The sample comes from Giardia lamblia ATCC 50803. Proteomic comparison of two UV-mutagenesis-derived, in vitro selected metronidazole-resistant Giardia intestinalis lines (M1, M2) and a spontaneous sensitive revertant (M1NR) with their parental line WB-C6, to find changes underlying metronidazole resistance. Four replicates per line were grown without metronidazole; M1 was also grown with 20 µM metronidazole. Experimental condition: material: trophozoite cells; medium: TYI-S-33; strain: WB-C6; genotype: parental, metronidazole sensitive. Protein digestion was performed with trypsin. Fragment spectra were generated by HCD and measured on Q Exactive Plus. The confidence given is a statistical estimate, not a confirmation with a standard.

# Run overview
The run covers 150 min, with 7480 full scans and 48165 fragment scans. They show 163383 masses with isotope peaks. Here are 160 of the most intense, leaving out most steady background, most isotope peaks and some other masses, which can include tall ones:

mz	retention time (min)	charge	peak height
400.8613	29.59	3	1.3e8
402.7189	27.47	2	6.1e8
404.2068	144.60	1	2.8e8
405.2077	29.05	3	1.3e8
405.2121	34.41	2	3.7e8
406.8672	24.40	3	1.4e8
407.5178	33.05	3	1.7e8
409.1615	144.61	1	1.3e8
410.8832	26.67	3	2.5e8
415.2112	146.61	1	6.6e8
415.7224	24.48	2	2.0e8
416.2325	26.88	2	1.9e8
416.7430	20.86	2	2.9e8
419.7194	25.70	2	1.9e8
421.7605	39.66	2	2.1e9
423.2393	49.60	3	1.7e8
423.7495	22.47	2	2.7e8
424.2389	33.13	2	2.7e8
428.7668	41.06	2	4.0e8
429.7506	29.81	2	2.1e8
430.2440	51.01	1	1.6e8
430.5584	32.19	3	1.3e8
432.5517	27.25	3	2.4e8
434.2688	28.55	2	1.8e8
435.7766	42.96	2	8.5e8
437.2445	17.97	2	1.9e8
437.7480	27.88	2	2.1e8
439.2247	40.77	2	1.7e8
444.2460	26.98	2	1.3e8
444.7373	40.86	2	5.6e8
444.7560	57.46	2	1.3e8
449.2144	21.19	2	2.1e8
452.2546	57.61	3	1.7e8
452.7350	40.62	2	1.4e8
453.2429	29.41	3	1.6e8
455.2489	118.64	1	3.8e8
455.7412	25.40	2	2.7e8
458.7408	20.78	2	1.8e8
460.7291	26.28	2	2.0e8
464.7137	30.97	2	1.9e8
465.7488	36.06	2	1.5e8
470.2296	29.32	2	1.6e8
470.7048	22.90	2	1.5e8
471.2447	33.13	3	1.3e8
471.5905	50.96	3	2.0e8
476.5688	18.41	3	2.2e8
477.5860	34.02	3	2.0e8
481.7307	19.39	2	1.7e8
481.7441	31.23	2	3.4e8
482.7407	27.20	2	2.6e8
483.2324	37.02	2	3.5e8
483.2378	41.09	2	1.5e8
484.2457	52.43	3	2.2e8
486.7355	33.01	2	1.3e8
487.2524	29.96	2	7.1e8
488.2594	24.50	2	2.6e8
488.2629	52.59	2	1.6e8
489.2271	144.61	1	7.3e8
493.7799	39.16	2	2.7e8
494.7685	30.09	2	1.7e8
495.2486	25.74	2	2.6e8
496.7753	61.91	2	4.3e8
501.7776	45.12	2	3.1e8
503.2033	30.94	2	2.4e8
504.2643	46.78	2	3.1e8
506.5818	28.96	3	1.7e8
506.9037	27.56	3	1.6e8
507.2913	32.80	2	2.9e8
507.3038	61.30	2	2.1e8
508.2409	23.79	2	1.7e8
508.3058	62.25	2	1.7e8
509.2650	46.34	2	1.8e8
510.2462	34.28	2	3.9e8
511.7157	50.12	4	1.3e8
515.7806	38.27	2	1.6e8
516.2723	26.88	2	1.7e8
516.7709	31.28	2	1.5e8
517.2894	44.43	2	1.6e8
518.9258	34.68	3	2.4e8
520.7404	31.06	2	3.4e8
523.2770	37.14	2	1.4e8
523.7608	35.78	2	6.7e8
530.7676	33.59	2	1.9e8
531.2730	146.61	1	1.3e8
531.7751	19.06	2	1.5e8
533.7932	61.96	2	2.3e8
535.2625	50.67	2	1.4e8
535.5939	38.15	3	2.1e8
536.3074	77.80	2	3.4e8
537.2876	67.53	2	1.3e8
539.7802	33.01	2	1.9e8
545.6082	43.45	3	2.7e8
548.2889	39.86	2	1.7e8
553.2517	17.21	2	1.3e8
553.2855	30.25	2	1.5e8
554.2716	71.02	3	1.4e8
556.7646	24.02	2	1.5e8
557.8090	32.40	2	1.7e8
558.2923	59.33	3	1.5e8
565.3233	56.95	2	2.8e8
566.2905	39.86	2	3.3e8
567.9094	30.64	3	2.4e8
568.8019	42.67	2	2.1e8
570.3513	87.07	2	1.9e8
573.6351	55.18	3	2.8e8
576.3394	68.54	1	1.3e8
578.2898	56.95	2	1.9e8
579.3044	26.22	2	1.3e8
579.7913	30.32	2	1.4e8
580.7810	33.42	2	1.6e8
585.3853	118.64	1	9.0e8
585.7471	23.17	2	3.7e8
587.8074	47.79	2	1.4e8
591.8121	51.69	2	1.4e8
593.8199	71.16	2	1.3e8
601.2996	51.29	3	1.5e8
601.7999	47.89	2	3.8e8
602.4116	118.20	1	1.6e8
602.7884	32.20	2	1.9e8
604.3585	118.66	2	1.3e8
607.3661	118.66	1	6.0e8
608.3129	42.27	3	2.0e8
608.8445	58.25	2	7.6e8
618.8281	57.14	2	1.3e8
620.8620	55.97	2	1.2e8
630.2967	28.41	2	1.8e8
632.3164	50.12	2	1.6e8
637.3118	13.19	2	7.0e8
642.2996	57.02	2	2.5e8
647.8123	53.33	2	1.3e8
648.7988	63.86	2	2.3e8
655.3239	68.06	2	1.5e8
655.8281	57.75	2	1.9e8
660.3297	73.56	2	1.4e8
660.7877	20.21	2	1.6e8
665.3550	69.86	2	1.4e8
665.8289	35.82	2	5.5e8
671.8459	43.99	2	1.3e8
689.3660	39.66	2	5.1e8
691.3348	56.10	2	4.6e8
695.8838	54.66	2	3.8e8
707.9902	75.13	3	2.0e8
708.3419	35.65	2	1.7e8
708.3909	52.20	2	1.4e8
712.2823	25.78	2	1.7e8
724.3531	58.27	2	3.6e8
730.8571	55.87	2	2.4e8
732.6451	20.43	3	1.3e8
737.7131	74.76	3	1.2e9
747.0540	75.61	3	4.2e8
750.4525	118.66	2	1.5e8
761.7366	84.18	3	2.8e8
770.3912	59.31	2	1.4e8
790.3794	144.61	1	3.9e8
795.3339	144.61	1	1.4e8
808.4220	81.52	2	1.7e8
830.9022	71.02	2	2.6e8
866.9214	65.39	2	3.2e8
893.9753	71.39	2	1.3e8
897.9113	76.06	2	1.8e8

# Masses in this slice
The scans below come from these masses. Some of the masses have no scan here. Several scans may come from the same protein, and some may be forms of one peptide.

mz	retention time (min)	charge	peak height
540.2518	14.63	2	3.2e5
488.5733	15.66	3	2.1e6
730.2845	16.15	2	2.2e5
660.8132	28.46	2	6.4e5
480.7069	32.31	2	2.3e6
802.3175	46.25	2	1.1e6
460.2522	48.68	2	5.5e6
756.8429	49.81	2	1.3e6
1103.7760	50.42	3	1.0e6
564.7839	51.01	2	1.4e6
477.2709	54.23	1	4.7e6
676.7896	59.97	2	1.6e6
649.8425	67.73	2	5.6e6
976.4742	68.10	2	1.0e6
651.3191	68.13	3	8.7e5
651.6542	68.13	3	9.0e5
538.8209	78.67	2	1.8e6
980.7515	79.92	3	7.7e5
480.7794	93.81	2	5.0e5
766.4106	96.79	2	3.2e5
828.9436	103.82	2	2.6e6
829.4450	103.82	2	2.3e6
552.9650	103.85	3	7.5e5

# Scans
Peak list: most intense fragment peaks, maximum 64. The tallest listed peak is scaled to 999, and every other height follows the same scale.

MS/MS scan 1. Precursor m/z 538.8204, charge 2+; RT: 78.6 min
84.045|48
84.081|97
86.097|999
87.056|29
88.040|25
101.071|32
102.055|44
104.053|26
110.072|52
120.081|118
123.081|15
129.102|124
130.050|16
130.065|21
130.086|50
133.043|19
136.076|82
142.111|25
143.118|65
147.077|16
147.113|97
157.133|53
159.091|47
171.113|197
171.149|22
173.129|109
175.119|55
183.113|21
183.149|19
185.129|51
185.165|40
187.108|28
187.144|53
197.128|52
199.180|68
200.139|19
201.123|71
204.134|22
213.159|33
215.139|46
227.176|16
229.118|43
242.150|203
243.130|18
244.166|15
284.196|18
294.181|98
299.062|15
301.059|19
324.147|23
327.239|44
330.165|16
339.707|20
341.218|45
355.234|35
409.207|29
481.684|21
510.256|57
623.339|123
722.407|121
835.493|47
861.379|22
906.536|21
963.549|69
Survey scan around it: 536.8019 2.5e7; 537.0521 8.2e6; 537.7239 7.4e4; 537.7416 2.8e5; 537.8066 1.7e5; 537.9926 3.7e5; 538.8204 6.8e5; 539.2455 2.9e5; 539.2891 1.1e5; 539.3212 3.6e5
Leading candidate: LGALVLTDFK, probability 99%
Annotation:
147.113: y1
294.181: y2
409.207: y3
510.256: y4
623.339: y5
722.407: y6
835.493: y7
906.536: y8
963.549: y9
171.113: b2
242.150: b3
355.234: b4
129.102: y1-H2O
130.086: y1-NH3
143.118: a2
327.239: a4
157.133: internal-AL-CO
185.129: internal-AL
185.165: internal-LV-CO
187.144: internal-LT-CO
197.128: internal-LT-H2O
213.159: internal-LV
215.139: internal-LT
284.196: internal-ALV
330.165: internal-LTD
341.218: internal-GALV
84.081: immonium K-NH3
86.097: immonium L/I
88.040: immonium D
120.081: immonium F

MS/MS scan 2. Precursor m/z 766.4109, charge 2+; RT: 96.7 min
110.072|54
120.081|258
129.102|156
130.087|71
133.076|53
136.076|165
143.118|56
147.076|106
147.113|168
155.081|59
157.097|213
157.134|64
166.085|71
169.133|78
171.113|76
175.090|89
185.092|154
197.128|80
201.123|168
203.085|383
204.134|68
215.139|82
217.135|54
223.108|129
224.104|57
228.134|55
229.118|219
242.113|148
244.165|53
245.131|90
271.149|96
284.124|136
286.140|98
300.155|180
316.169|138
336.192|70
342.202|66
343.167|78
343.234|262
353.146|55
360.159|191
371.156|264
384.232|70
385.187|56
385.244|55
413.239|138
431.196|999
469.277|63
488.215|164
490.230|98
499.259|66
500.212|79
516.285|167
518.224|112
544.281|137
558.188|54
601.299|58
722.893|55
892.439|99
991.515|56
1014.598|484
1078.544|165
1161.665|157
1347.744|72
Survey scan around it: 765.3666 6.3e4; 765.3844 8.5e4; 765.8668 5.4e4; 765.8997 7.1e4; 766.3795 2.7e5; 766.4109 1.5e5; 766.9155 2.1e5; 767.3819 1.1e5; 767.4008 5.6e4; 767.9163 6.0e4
Leading candidate: SPGEFPFLNSLPVK, probability 99%
Annotation:
147.113: y1
343.234: y3
1014.598: y9
1161.665: y10
722.893: y13 2+
185.092: b2
242.113: b3
371.156: b4
518.224: b5
129.102: y1-H2O
130.087: y1-NH3
224.104: b3-H2O
353.146: b4-H2O
500.212: b5-H2O
157.097: a2
490.230: a5
284.124: internal-PGE
431.196: internal-PGEF
120.081: immonium F

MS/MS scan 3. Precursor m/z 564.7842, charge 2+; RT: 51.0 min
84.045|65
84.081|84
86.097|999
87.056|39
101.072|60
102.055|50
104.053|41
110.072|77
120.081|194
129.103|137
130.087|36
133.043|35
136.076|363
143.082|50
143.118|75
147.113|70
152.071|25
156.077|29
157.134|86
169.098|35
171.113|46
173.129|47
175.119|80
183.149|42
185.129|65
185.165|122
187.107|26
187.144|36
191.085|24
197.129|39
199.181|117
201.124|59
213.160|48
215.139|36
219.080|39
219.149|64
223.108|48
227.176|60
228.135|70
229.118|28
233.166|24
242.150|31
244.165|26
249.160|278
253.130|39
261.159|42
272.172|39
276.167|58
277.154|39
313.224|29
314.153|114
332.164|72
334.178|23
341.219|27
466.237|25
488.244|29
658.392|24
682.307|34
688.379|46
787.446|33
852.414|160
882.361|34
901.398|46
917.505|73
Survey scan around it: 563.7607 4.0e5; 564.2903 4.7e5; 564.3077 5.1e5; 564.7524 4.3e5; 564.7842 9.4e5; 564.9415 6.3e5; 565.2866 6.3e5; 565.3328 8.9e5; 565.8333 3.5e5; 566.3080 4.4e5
Leading candidate: YIGLTDSTMK, probability 99%
Annotation:
147.113: y1
466.237: y4
682.307: y6
852.414: y8
277.154: b2
334.178: b3
129.103: y1-H2O
130.087: y1-NH3
249.160: a2
143.118: internal-IG-CO
171.113: internal-IG
187.144: internal-LT-CO
197.129: internal-LT-H2O
215.139: internal-LT
84.081: immonium K-NH3
86.097: immonium L/I
104.053: immonium M
136.076: immonium Y

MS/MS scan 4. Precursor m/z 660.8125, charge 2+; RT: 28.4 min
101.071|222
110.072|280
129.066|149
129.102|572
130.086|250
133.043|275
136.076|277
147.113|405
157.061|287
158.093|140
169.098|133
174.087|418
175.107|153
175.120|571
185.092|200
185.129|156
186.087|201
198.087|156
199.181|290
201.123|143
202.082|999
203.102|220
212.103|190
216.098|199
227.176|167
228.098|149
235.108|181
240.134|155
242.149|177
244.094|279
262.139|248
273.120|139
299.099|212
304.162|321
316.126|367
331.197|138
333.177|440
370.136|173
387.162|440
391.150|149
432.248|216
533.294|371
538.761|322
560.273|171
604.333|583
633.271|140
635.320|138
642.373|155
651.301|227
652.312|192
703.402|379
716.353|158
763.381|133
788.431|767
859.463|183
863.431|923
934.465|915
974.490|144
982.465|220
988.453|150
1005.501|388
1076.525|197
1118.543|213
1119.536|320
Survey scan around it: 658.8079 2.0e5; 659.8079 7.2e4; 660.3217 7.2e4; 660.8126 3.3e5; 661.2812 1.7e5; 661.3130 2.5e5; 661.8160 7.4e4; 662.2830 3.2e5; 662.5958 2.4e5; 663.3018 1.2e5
Leading candidate: NSNAAC(cam)VATVADK, probability 99%
Annotation:
147.113: y1
262.139: y2
333.177: y3
432.248: y4
533.294: y5
604.333: y6
703.402: y7
863.431: y8
934.465: y9
1005.501: y10
1119.536: y11
560.273: y11 2+
202.082: b2
316.126: b3
387.162: b4
988.453: b10
129.102: y1-H2O
130.086: y1-NH3
299.099: b3-NH3
370.136: b4-NH3
174.087: a2
158.093: internal-NA-CO
186.087: internal-NA
201.123: internal-TV
273.120: internal-SNA
133.043: immonium C(cam)

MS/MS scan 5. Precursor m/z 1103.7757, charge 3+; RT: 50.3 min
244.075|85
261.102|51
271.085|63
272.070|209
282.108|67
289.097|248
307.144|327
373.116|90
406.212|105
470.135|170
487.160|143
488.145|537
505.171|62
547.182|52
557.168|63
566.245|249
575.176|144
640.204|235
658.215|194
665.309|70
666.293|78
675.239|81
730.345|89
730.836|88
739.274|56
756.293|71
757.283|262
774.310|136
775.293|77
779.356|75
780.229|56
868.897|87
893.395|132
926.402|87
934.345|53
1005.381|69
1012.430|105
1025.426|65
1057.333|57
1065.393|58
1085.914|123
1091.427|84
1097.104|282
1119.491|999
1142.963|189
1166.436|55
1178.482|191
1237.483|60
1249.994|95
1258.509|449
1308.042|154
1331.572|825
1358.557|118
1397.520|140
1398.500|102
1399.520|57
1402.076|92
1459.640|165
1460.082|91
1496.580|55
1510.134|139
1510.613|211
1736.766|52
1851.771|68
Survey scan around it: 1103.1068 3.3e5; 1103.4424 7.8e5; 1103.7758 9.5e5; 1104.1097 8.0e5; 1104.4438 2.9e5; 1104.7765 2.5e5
Leading candidate: QC(cam)TDSTVC(cam)ATC(cam)GDDNYKPDPENNVC(cam)VC(cam)K isolated at M+2, probability 99%
Annotation:
307.144: y2
406.212: y3
566.245: y4
665.309: y5
779.356: y6
893.395: y7
1119.491: y9
1331.572: y11
666.293: y11 2+
1459.640: y12
730.345: y12 2+
1736.766: y14
868.897: y14 2+
1851.771: y15
926.402: y15 2+
1012.430: y17 2+
1142.963: y19 2+
1178.482: y20 2+
1258.509: y21 2+
1308.042: y22 2+
1358.557: y23 2+
1402.076: y24 2+
1510.134: y26 2+
289.097: b2
505.171: b4
1249.994: y21-NH3 2+
271.085: b2-H2O
272.070: b2-NH3
373.116: b3-NH3
487.160: b4-H2O
488.145: b4-NH3
575.176: b5-NH3
675.239: b6-H2O
774.310: b7-H2O
775.293: b7-NH3
934.345: b8-H2O
1005.381: b9-H2O
1085.914: b19-H2O 2+
261.102: a2
1097.104: parent-H2O 3+

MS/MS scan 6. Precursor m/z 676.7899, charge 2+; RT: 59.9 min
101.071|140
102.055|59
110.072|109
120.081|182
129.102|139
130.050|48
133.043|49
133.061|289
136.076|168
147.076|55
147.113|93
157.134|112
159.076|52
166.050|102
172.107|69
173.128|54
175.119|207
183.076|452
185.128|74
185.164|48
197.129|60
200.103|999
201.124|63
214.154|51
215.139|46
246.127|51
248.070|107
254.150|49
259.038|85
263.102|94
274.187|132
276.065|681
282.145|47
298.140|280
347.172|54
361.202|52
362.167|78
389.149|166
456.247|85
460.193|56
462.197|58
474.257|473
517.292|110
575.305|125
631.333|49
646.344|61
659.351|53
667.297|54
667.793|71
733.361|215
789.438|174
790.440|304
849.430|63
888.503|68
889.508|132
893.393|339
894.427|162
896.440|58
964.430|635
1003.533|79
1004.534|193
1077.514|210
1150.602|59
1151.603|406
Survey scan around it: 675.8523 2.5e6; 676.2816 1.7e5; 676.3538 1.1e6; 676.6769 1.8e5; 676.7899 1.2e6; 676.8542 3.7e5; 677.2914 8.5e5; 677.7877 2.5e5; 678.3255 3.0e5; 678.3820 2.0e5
Leading candidate: DC(cam)IAC(cam)SEGWVR, probability 99%
Annotation:
175.119: y1
274.187: y2
517.292: y4
733.361: y6
893.393: y7
964.430: y8
1077.514: y9
276.065: b2
389.149: b3
248.070: a2
102.055: immonium E
133.043: immonium C(cam)
Probably mixed in: AQFDVLTTPTEK (2+, m/z 675.35): y1 147.113, b2 200.103, b3 347.172, b4 462.197, y4 474.257, y5 575.305, y7 789.438, y8 888.503, y9 1003.533, y10 1150.602

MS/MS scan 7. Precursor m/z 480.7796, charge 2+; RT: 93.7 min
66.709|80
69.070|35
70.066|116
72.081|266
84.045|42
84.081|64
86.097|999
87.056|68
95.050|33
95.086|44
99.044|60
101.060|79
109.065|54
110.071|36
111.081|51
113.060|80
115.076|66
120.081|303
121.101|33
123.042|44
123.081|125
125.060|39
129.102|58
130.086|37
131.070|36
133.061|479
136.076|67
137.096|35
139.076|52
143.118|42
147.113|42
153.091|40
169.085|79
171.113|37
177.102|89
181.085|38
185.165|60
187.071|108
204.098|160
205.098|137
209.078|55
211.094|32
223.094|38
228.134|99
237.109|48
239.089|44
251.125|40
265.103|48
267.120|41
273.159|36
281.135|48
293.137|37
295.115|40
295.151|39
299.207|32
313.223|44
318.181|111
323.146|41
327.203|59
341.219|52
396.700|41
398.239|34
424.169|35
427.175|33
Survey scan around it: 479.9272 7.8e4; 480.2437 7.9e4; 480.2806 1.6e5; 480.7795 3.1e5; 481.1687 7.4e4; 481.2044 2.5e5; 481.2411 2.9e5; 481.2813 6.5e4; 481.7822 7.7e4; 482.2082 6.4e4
Leading candidate: no peptide assigned

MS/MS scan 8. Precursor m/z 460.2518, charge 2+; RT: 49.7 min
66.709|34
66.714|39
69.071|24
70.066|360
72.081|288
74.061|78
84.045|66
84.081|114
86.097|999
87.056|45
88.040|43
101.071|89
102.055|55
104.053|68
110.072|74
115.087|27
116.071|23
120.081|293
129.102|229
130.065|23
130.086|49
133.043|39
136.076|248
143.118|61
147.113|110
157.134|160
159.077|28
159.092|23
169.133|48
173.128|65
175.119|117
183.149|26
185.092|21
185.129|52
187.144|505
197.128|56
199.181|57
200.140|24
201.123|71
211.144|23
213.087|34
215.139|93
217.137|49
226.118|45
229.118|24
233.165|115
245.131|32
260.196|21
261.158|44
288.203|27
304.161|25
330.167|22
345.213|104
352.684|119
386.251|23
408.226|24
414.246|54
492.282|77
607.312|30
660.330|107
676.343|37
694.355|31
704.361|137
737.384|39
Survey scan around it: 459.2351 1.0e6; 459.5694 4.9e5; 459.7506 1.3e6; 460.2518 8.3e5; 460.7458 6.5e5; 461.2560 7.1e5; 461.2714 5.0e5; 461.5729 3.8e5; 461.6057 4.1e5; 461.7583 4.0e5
Leading candidate: TIPDFPTK isolated at M+1, probability 95%
Annotation:
147.113: y1
345.213: y3
492.282: y4
607.312: y5
304.161: y5 2+
704.361: y6
352.684: y6 2+
215.139: b2
129.102: y1-H2O
130.086: y1-NH3
197.128: b2-H2O
74.061: a1
187.144: a2
183.149: internal-IP-CO
185.092: internal-PD-CO
211.144: internal-IP
213.087: internal-PD
70.066: immonium P
84.081: immonium K-NH3
86.097: immonium L/I
88.040: immonium D
120.081: immonium F

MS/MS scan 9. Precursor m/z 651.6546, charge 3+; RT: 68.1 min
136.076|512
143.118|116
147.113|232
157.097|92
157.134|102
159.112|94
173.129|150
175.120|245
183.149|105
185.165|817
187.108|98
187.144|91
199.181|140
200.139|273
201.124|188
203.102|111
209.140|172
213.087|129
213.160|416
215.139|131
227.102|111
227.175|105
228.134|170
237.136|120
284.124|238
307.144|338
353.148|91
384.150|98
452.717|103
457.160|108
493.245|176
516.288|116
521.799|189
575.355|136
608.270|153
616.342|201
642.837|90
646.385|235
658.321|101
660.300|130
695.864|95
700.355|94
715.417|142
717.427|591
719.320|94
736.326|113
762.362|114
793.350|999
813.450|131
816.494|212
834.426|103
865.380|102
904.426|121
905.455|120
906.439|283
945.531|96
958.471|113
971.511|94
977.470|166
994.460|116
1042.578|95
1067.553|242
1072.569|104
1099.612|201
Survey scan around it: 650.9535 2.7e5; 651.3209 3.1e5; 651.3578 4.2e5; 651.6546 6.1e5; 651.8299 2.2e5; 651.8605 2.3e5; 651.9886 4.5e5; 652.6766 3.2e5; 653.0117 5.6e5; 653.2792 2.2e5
Leading candidate: LVFASSPDASAIGQDSVC(cam)K isolated at M+1, probability 99%
Annotation:
147.113: y1
307.144: y2
493.245: y4
608.270: y5
736.326: y6
793.350: y7
906.439: y8
977.470: y9
213.160: b2
185.165: a2
284.124: internal-PDA

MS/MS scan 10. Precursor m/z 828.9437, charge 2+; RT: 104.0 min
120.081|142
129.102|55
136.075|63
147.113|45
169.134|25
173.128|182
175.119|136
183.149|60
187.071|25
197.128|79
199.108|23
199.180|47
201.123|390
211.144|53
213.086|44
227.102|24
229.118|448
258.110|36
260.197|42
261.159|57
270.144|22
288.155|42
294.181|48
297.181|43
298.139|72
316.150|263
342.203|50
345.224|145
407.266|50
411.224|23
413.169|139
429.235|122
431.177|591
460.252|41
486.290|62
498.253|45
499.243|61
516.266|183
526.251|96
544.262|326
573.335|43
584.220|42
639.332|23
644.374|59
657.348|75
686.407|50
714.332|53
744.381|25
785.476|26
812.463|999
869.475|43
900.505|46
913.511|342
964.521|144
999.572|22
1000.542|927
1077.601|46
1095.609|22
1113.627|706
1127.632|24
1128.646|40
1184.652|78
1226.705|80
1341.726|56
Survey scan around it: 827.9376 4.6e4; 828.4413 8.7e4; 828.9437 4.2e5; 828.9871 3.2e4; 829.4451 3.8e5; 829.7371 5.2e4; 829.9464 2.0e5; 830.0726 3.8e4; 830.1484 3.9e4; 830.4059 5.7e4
Leading candidate: DLSDILSTPAALDAVR, probability 99%
Annotation:
175.119: y1
345.224: y3
460.252: y4
573.335: y5
644.374: y6
812.463: y8
913.511: y9
1000.542: y10
1113.627: y11
1226.705: y12
1341.726: y13
229.118: b2
316.150: b3
431.177: b4
544.262: b5
657.348: b6
744.381: b7
1095.609: y11-H2O
298.139: b3-H2O
413.169: b4-H2O
526.251: b5-H2O
639.332: b6-H2O
201.123: a2
288.155: a3
516.266: a5
187.071: internal-DA
199.108: internal-TP
270.144: internal-TPA
342.203: internal-DIL
429.235: internal-LSDI

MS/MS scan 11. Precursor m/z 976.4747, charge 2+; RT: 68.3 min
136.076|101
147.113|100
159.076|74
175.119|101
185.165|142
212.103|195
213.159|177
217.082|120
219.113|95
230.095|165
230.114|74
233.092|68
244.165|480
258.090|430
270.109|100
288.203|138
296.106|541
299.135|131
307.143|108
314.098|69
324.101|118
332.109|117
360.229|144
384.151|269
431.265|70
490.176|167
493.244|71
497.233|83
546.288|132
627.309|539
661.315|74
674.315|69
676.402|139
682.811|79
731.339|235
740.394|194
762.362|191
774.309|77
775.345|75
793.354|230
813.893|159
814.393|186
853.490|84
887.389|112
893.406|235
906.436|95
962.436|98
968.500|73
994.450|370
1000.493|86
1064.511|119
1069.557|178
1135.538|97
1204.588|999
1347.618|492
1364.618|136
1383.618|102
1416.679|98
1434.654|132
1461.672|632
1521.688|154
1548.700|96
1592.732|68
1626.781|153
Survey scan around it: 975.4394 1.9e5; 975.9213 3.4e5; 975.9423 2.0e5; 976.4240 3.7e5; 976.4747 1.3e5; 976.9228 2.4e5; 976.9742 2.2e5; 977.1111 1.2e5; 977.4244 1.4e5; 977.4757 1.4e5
Leading candidate: LVFASSPDASAIGQDSVC(cam)K, probability 99%
Annotation:
147.113: y1
307.143: y2
493.244: y4
793.354: y7
906.436: y8
1064.511: y10
1135.538: y11
1347.618: y13
674.315: y13 2+
1434.654: y14
1521.688: y15
1592.732: y16
213.159: b2
360.229: b3
431.265: b4
775.345: y7-H2O
185.165: a2
212.103: internal-ASA-H2O
230.114: internal-ASA

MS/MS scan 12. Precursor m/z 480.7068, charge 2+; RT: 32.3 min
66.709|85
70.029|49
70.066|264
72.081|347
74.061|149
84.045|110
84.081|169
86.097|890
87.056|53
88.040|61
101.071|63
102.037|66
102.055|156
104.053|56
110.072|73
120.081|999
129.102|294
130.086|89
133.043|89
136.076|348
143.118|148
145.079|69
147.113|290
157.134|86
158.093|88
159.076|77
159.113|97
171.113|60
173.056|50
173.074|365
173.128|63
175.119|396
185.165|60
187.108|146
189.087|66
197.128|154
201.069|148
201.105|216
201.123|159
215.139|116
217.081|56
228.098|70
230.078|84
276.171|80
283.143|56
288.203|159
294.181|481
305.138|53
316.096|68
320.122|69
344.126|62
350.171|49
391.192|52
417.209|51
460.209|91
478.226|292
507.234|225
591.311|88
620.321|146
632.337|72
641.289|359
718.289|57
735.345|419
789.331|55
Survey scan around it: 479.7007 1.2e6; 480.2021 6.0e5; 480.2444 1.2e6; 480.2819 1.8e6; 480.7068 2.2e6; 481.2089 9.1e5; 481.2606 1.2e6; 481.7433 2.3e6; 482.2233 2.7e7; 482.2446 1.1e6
Leading candidate: DGFYSSER, probability 98%
Annotation:
175.119: y1
391.192: y3
478.226: y4
641.289: y5
173.056: b2
320.122: b3
158.093: y1-NH3
88.040: a1
84.045: immonium E-H2O
102.055: immonium E
120.081: immonium F
136.076: immonium Y

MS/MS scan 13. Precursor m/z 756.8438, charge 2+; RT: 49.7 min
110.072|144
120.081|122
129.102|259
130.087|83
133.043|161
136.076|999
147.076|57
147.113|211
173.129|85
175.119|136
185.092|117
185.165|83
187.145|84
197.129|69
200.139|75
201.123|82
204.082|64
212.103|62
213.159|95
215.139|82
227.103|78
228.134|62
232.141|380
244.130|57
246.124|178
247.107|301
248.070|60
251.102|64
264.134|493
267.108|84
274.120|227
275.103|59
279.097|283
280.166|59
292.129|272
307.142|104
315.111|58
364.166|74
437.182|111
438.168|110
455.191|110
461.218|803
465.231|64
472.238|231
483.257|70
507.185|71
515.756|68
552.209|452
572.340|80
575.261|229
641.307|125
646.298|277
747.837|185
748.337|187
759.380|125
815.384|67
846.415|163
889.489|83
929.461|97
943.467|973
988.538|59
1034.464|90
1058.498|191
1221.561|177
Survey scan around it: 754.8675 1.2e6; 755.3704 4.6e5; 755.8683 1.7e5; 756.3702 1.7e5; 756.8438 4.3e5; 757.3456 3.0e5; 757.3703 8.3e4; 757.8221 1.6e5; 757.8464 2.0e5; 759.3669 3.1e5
Leading candidate: QYYDPSLANPGC(cam)K, probability 99%
Annotation:
147.113: y1
307.142: y2
364.166: y3
461.218: y4
575.261: y5
646.298: y6
759.380: y7
846.415: y8
943.467: y9
472.238: y9 2+
1058.498: y10
1221.561: y11
292.129: b2
455.191: b3
129.102: y1-H2O
130.087: y1-NH3
274.120: b2-H2O
275.103: b2-NH3
437.182: b3-H2O
438.168: b3-NH3
552.209: b4-H2O
1034.464: b9-H2O
264.134: a2
747.837: parent-H2O 2+
748.337: parent-NH3 2+
173.129: internal-SL-CO
185.092: internal-PS
201.123: internal-SL
212.103: internal-NP
251.102: internal-YD-CO
279.097: internal-YD
315.111: internal-PGC(cam)
483.257: internal-PSLAN
133.043: immonium C(cam)
136.076: immonium Y

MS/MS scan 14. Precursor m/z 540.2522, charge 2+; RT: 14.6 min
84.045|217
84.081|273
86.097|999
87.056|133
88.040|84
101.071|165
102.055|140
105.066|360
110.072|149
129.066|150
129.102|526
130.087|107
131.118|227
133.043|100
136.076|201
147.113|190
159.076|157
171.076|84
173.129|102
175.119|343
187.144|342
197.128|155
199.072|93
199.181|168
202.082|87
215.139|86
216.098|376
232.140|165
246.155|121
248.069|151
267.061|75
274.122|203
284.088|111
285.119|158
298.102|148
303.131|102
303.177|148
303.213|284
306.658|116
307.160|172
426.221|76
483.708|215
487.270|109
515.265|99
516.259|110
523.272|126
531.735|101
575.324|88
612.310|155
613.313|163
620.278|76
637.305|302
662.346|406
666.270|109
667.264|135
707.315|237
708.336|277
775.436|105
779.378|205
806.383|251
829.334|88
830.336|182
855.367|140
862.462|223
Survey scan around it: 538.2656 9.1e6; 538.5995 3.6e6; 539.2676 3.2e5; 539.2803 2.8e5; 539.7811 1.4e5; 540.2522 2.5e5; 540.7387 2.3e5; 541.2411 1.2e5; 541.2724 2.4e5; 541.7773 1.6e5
Leading candidate: LC(cam)VC(cam)EDKR, probability 99%
Annotation:
175.119: y1
303.213: y2
707.315: y5
806.383: y6
483.708: y7 2+
274.122: b2
531.735: parent-NH3 2+
84.045: immonium E-H2O
84.081: immonium K-NH3
86.097: immonium L/I
88.040: immonium D
102.055: immonium E
133.043: immonium C(cam)

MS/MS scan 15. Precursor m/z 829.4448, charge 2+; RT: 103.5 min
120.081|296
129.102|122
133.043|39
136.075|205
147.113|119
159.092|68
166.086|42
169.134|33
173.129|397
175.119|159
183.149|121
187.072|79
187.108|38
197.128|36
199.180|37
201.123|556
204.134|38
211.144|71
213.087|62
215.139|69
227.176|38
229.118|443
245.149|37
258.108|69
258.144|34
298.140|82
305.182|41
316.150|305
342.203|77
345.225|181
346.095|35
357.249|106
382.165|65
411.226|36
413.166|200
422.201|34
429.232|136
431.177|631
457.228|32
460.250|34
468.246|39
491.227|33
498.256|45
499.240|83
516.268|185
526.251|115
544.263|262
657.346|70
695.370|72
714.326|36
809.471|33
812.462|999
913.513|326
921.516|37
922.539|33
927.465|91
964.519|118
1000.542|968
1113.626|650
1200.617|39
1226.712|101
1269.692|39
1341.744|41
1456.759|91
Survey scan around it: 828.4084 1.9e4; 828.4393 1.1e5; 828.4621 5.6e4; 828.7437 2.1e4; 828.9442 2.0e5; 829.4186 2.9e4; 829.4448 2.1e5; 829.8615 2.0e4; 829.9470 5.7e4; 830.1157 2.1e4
Leading candidate: DLSDILSTPAALDAVR isolated at M+1, probability 99%
Annotation:
175.119: y1
345.225: y3
460.250: y4
812.462: y8
913.513: y9
1000.542: y10
1113.626: y11
1226.712: y12
1341.744: y13
229.118: b2
316.150: b3
431.177: b4
544.263: b5
657.346: b6
298.140: b3-H2O
413.166: b4-H2O
526.251: b5-H2O
201.123: a2
516.268: a5
187.072: internal-DA
199.180: internal-IL-CO
227.176: internal-IL
342.203: internal-DIL
429.232: internal-LSDI
468.246: internal-PAALD

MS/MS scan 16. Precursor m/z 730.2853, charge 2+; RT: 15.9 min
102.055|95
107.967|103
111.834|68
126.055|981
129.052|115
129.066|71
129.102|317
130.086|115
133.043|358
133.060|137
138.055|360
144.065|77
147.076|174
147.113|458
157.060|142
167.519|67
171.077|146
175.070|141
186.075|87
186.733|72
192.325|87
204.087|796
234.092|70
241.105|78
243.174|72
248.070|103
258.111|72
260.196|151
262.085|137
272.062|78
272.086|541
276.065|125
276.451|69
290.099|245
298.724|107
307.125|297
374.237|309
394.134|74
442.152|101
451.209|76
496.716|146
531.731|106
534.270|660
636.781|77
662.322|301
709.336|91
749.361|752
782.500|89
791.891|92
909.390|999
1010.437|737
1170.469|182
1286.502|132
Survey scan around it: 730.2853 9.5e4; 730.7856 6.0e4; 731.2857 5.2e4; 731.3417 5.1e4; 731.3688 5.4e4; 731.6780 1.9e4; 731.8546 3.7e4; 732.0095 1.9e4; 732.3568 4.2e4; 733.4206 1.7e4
Leading candidate: SSDC(cam)TC(cam)SQC(cam)NLK, probability 99%
Annotation:
147.113: y1
260.196: y2
374.237: y3
534.270: y4
662.322: y5
749.361: y6
909.390: y7
1010.437: y8
1170.469: y9
175.070: b2
290.099: b3
129.102: y1-H2O
130.086: y1-NH3
496.716: y8-H2O 2+
157.060: b2-H2O
272.086: b3-H2O
147.076: a2
234.092: internal-C(cam)T-CO
248.070: internal-C(cam)S
262.085: internal-C(cam)T
276.065: internal-DC(cam)
133.043: immonium C(cam)

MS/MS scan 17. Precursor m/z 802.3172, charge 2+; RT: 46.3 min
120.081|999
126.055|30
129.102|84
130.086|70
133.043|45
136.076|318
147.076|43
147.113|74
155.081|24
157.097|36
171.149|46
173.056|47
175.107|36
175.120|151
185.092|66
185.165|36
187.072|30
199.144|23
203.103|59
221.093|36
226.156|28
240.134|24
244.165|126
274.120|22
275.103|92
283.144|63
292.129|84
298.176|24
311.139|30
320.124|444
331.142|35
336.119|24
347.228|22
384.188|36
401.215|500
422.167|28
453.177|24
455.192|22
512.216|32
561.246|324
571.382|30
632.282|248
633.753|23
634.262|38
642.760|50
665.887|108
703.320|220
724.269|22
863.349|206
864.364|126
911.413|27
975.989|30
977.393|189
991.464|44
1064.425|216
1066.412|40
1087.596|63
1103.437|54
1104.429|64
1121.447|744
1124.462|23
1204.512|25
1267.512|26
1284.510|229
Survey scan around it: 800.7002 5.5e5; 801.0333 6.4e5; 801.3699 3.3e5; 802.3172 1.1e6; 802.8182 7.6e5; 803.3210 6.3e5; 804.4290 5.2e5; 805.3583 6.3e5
Leading candidate: DGFYGSNC(cam)AAC(cam)PER, probability 99%
Annotation:
175.120: y1
401.215: y3
561.246: y4
632.282: y5
703.320: y6
863.349: y7
977.393: y8
1064.425: y9
1121.447: y10
1284.510: y11
642.760: y11 2+
173.056: b2
320.124: b3
384.188: y3-NH3
1103.437: y10-H2O
1104.429: y10-NH3
633.753: y11-H2O 2+
292.129: a3
221.093: internal-YG
283.144: internal-FY-CO
311.139: internal-FY
422.167: internal-YGSN
455.192: internal-FYGS
120.081: immonium F
133.043: immonium C(cam)
136.076: immonium Y

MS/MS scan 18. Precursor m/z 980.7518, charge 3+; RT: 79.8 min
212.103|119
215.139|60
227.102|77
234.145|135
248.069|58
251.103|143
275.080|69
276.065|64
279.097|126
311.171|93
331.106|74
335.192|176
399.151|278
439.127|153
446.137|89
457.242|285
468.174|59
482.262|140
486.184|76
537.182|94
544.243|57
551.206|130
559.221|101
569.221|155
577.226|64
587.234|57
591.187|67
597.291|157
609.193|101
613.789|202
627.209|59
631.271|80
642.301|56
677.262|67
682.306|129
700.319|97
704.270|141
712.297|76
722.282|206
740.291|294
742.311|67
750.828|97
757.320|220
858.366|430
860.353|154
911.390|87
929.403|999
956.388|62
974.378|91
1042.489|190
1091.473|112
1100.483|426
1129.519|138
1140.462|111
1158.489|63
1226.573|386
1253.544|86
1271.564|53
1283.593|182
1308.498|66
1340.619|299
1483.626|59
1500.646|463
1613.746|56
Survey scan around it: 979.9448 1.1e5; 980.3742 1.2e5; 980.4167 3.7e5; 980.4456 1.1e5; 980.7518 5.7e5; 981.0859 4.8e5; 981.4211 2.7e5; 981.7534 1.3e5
Leading candidate: YDC(cam)STLPEGDSTIC(cam)GGPSIATC(cam)DFTSK isolated at M+1, probability 99%
Annotation:
234.145: y2
335.192: y3
482.262: y4
597.291: y5
757.320: y6
858.366: y7
929.403: y8
1042.489: y9
1129.519: y10
1226.573: y11
613.789: y11 2+
1283.593: y12
642.301: y12 2+
1340.619: y13
1500.646: y14
750.828: y14 2+
1100.483: y21 2+
279.097: b2
439.127: b3
627.209: b5
740.291: b6
911.390: y8-H2O
1483.626: y14-NH3
742.311: y14-NH3 2+
1091.473: y21-H2O 2+
609.193: b5-H2O
722.282: b6-H2O
1308.498: b12-H2O
251.103: a2
712.297: a6
212.103: internal-GGP
215.139: internal-TL
227.102: internal-PE
248.069: internal-C(cam)S
275.080: internal-C(cam)GG
276.065: internal-DC(cam)
399.151: internal-PEGD
486.184: internal-PEGDS
587.234: internal-PEGDST

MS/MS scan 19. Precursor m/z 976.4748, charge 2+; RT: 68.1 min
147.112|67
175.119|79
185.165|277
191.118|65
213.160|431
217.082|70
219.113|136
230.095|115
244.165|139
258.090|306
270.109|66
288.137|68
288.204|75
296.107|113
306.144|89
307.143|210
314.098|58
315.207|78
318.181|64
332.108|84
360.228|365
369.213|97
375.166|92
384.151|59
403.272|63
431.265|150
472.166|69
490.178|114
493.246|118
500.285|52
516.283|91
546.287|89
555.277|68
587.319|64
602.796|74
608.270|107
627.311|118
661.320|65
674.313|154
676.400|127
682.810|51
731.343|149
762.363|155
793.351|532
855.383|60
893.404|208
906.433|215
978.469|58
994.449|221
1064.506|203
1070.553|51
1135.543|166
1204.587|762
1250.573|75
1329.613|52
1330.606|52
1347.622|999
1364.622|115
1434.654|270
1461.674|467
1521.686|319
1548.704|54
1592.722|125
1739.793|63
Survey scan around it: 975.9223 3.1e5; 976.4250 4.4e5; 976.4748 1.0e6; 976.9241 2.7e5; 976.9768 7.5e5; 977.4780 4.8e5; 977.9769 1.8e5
The same precursor as scan 11 and at about the same time. The peaks in common include that scan's y8, y10, y11, y13, y13 2+, y14, y15 and y16.
Leading candidate: LVFASSPDASAIGQDSVC(cam)K, probability 99%
Annotation:
147.112: y1
307.143: y2
493.246: y4
608.270: y5
793.351: y7
906.433: y8
1064.506: y10
1135.543: y11
1250.573: y12
1347.622: y13
674.313: y13 2+
1434.654: y14
1521.686: y15
1592.722: y16
1739.793: y17
213.160: b2
360.228: b3
431.265: b4
1329.613: y13-H2O
1330.606: y13-NH3
500.285: b5-H2O
587.319: b6-H2O
185.165: a2
403.272: a4
191.118: internal-FA-CO
219.113: internal-FA
288.137: internal-FAS-H2O
306.144: internal-FAS
318.181: internal-VFA
555.277: internal-PDASAI

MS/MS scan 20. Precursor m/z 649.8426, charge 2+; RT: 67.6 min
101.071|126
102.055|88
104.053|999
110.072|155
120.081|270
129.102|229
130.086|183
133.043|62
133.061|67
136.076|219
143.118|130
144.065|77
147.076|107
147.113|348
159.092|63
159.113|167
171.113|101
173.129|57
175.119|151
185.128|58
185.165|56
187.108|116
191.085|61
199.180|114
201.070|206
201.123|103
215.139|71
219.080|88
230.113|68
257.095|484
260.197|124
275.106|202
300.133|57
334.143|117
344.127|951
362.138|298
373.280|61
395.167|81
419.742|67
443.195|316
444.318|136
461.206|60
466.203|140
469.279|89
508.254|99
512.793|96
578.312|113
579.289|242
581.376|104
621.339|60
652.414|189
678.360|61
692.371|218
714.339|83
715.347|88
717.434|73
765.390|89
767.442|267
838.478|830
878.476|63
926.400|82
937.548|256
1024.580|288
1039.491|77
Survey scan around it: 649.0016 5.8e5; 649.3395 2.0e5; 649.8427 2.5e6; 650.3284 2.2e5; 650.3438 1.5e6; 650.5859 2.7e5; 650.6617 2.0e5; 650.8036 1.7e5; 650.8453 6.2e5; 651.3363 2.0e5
Leading candidate: (ac)-TMSVADAHALIK, probability 99%
Annotation:
147.113: y1
260.197: y2
373.280: y3
444.318: y4
581.376: y5
652.414: y6
767.442: y7
838.478: y8
419.742: y8 2+
937.548: y9
469.279: y9 2+
1024.580: y10
512.793: y10 2+
578.312: y11 2+
144.065: b1
275.106: b2
362.138: b3
461.206: b4
926.400: b9
1039.491: b10
129.102: y1-H2O
130.086: y1-NH3
257.095: b2-H2O
344.127: b3-H2O
443.195: b4-H2O
334.143: a3
143.118: internal-VA-CO
159.113: internal-SV-CO
171.113: internal-VA
185.128: internal-AL
187.108: internal-SV
191.085: internal-MS-CO
201.070: internal-MS-H2O
219.080: internal-MS
395.167: internal-ADAH
104.053: immonium M
110.072: immonium H

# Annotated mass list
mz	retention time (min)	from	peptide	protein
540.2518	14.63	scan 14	LC(cam)VC(cam)EDKR	High cysteine membrane protein (A8BFC1)
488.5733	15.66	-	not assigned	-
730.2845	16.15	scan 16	SSDC(cam)TC(cam)SQC(cam)NLK	High cysteine membrane protein (A8BFC1)
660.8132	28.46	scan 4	NSNAAC(cam)VATVADK	High cysteine membrane protein (A8BFC1)
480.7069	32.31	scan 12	DGFYSSER	High cysteine membrane protein (A8BFC1)
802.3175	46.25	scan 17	DGFYGSNC(cam)AAC(cam)PER	High cysteine membrane protein (A8BFC1)
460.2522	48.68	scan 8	TIPDFPTK isolated at M+1	adenine phosphoribosyltransferase (E2RTW6)
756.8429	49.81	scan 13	QYYDPSLANPGC(cam)K	High cysteine membrane protein (A8BFC1)
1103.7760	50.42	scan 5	QC(cam)TDSTVC(cam)ATC(cam)GDDNYKPDPENNVC(cam)VC(cam)K isolated at M+2	High cysteine membrane protein (A8BFC1)
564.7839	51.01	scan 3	YIGLTDSTMK	High cysteine membrane protein (A8BFC1)
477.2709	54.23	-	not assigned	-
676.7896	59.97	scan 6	DC(cam)IAC(cam)SEGWVR	High cysteine membrane protein (A8BFC1)
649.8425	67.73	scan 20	(ac)-TMSVADAHALIK	adenine phosphoribosyltransferase (E2RTW6)
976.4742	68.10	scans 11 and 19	LVFASSPDASAIGQDSVC(cam)K	High cysteine membrane protein (A8BFC1)
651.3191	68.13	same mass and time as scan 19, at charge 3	LVFASSPDASAIGQDSVC(cam)K	High cysteine membrane protein (A8BFC1)
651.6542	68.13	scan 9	LVFASSPDASAIGQDSVC(cam)K isolated at M+1	High cysteine membrane protein (A8BFC1)
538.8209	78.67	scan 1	LGALVLTDFK	High cysteine membrane protein (A8BFC1)
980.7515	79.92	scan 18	YDC(cam)STLPEGDSTIC(cam)GGPSIATC(cam)DFTSK isolated at M+1	High cysteine membrane protein (A8BFC1)
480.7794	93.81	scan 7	not assigned	-
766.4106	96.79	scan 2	SPGEFPFLNSLPVK	High cysteine membrane protein (A8BFC1)
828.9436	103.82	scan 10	DLSDILSTPAALDAVR	adenine phosphoribosyltransferase (E2RTW6)
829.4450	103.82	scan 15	DLSDILSTPAALDAVR isolated at M+1	adenine phosphoribosyltransferase (E2RTW6)
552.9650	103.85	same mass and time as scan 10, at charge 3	DLSDILSTPAALDAVR	adenine phosphoribosyltransferase (E2RTW6)

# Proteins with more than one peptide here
- Scans 1, 2, 3, 4, 5, 6, 9, 11, 12, 13, 14, 16, 17, 18 and 19: 13 peptides of High cysteine membrane protein (GL50803_0017476, A8BFC1). These scans cover residues 405-414, 495-517, 714-761, 1034-1052, 1603-1616, 1667-1678, 1761-1796, 1815-1825 and 1892-1905 of its 2169 residues.
- Scans 8, 10, 15 and 20: 3 peptides of adenine phosphoribosyltransferase (GL50803_00112885, E2RTW6). These scans cover residues 2-21 and 27-42 of its 180 residues.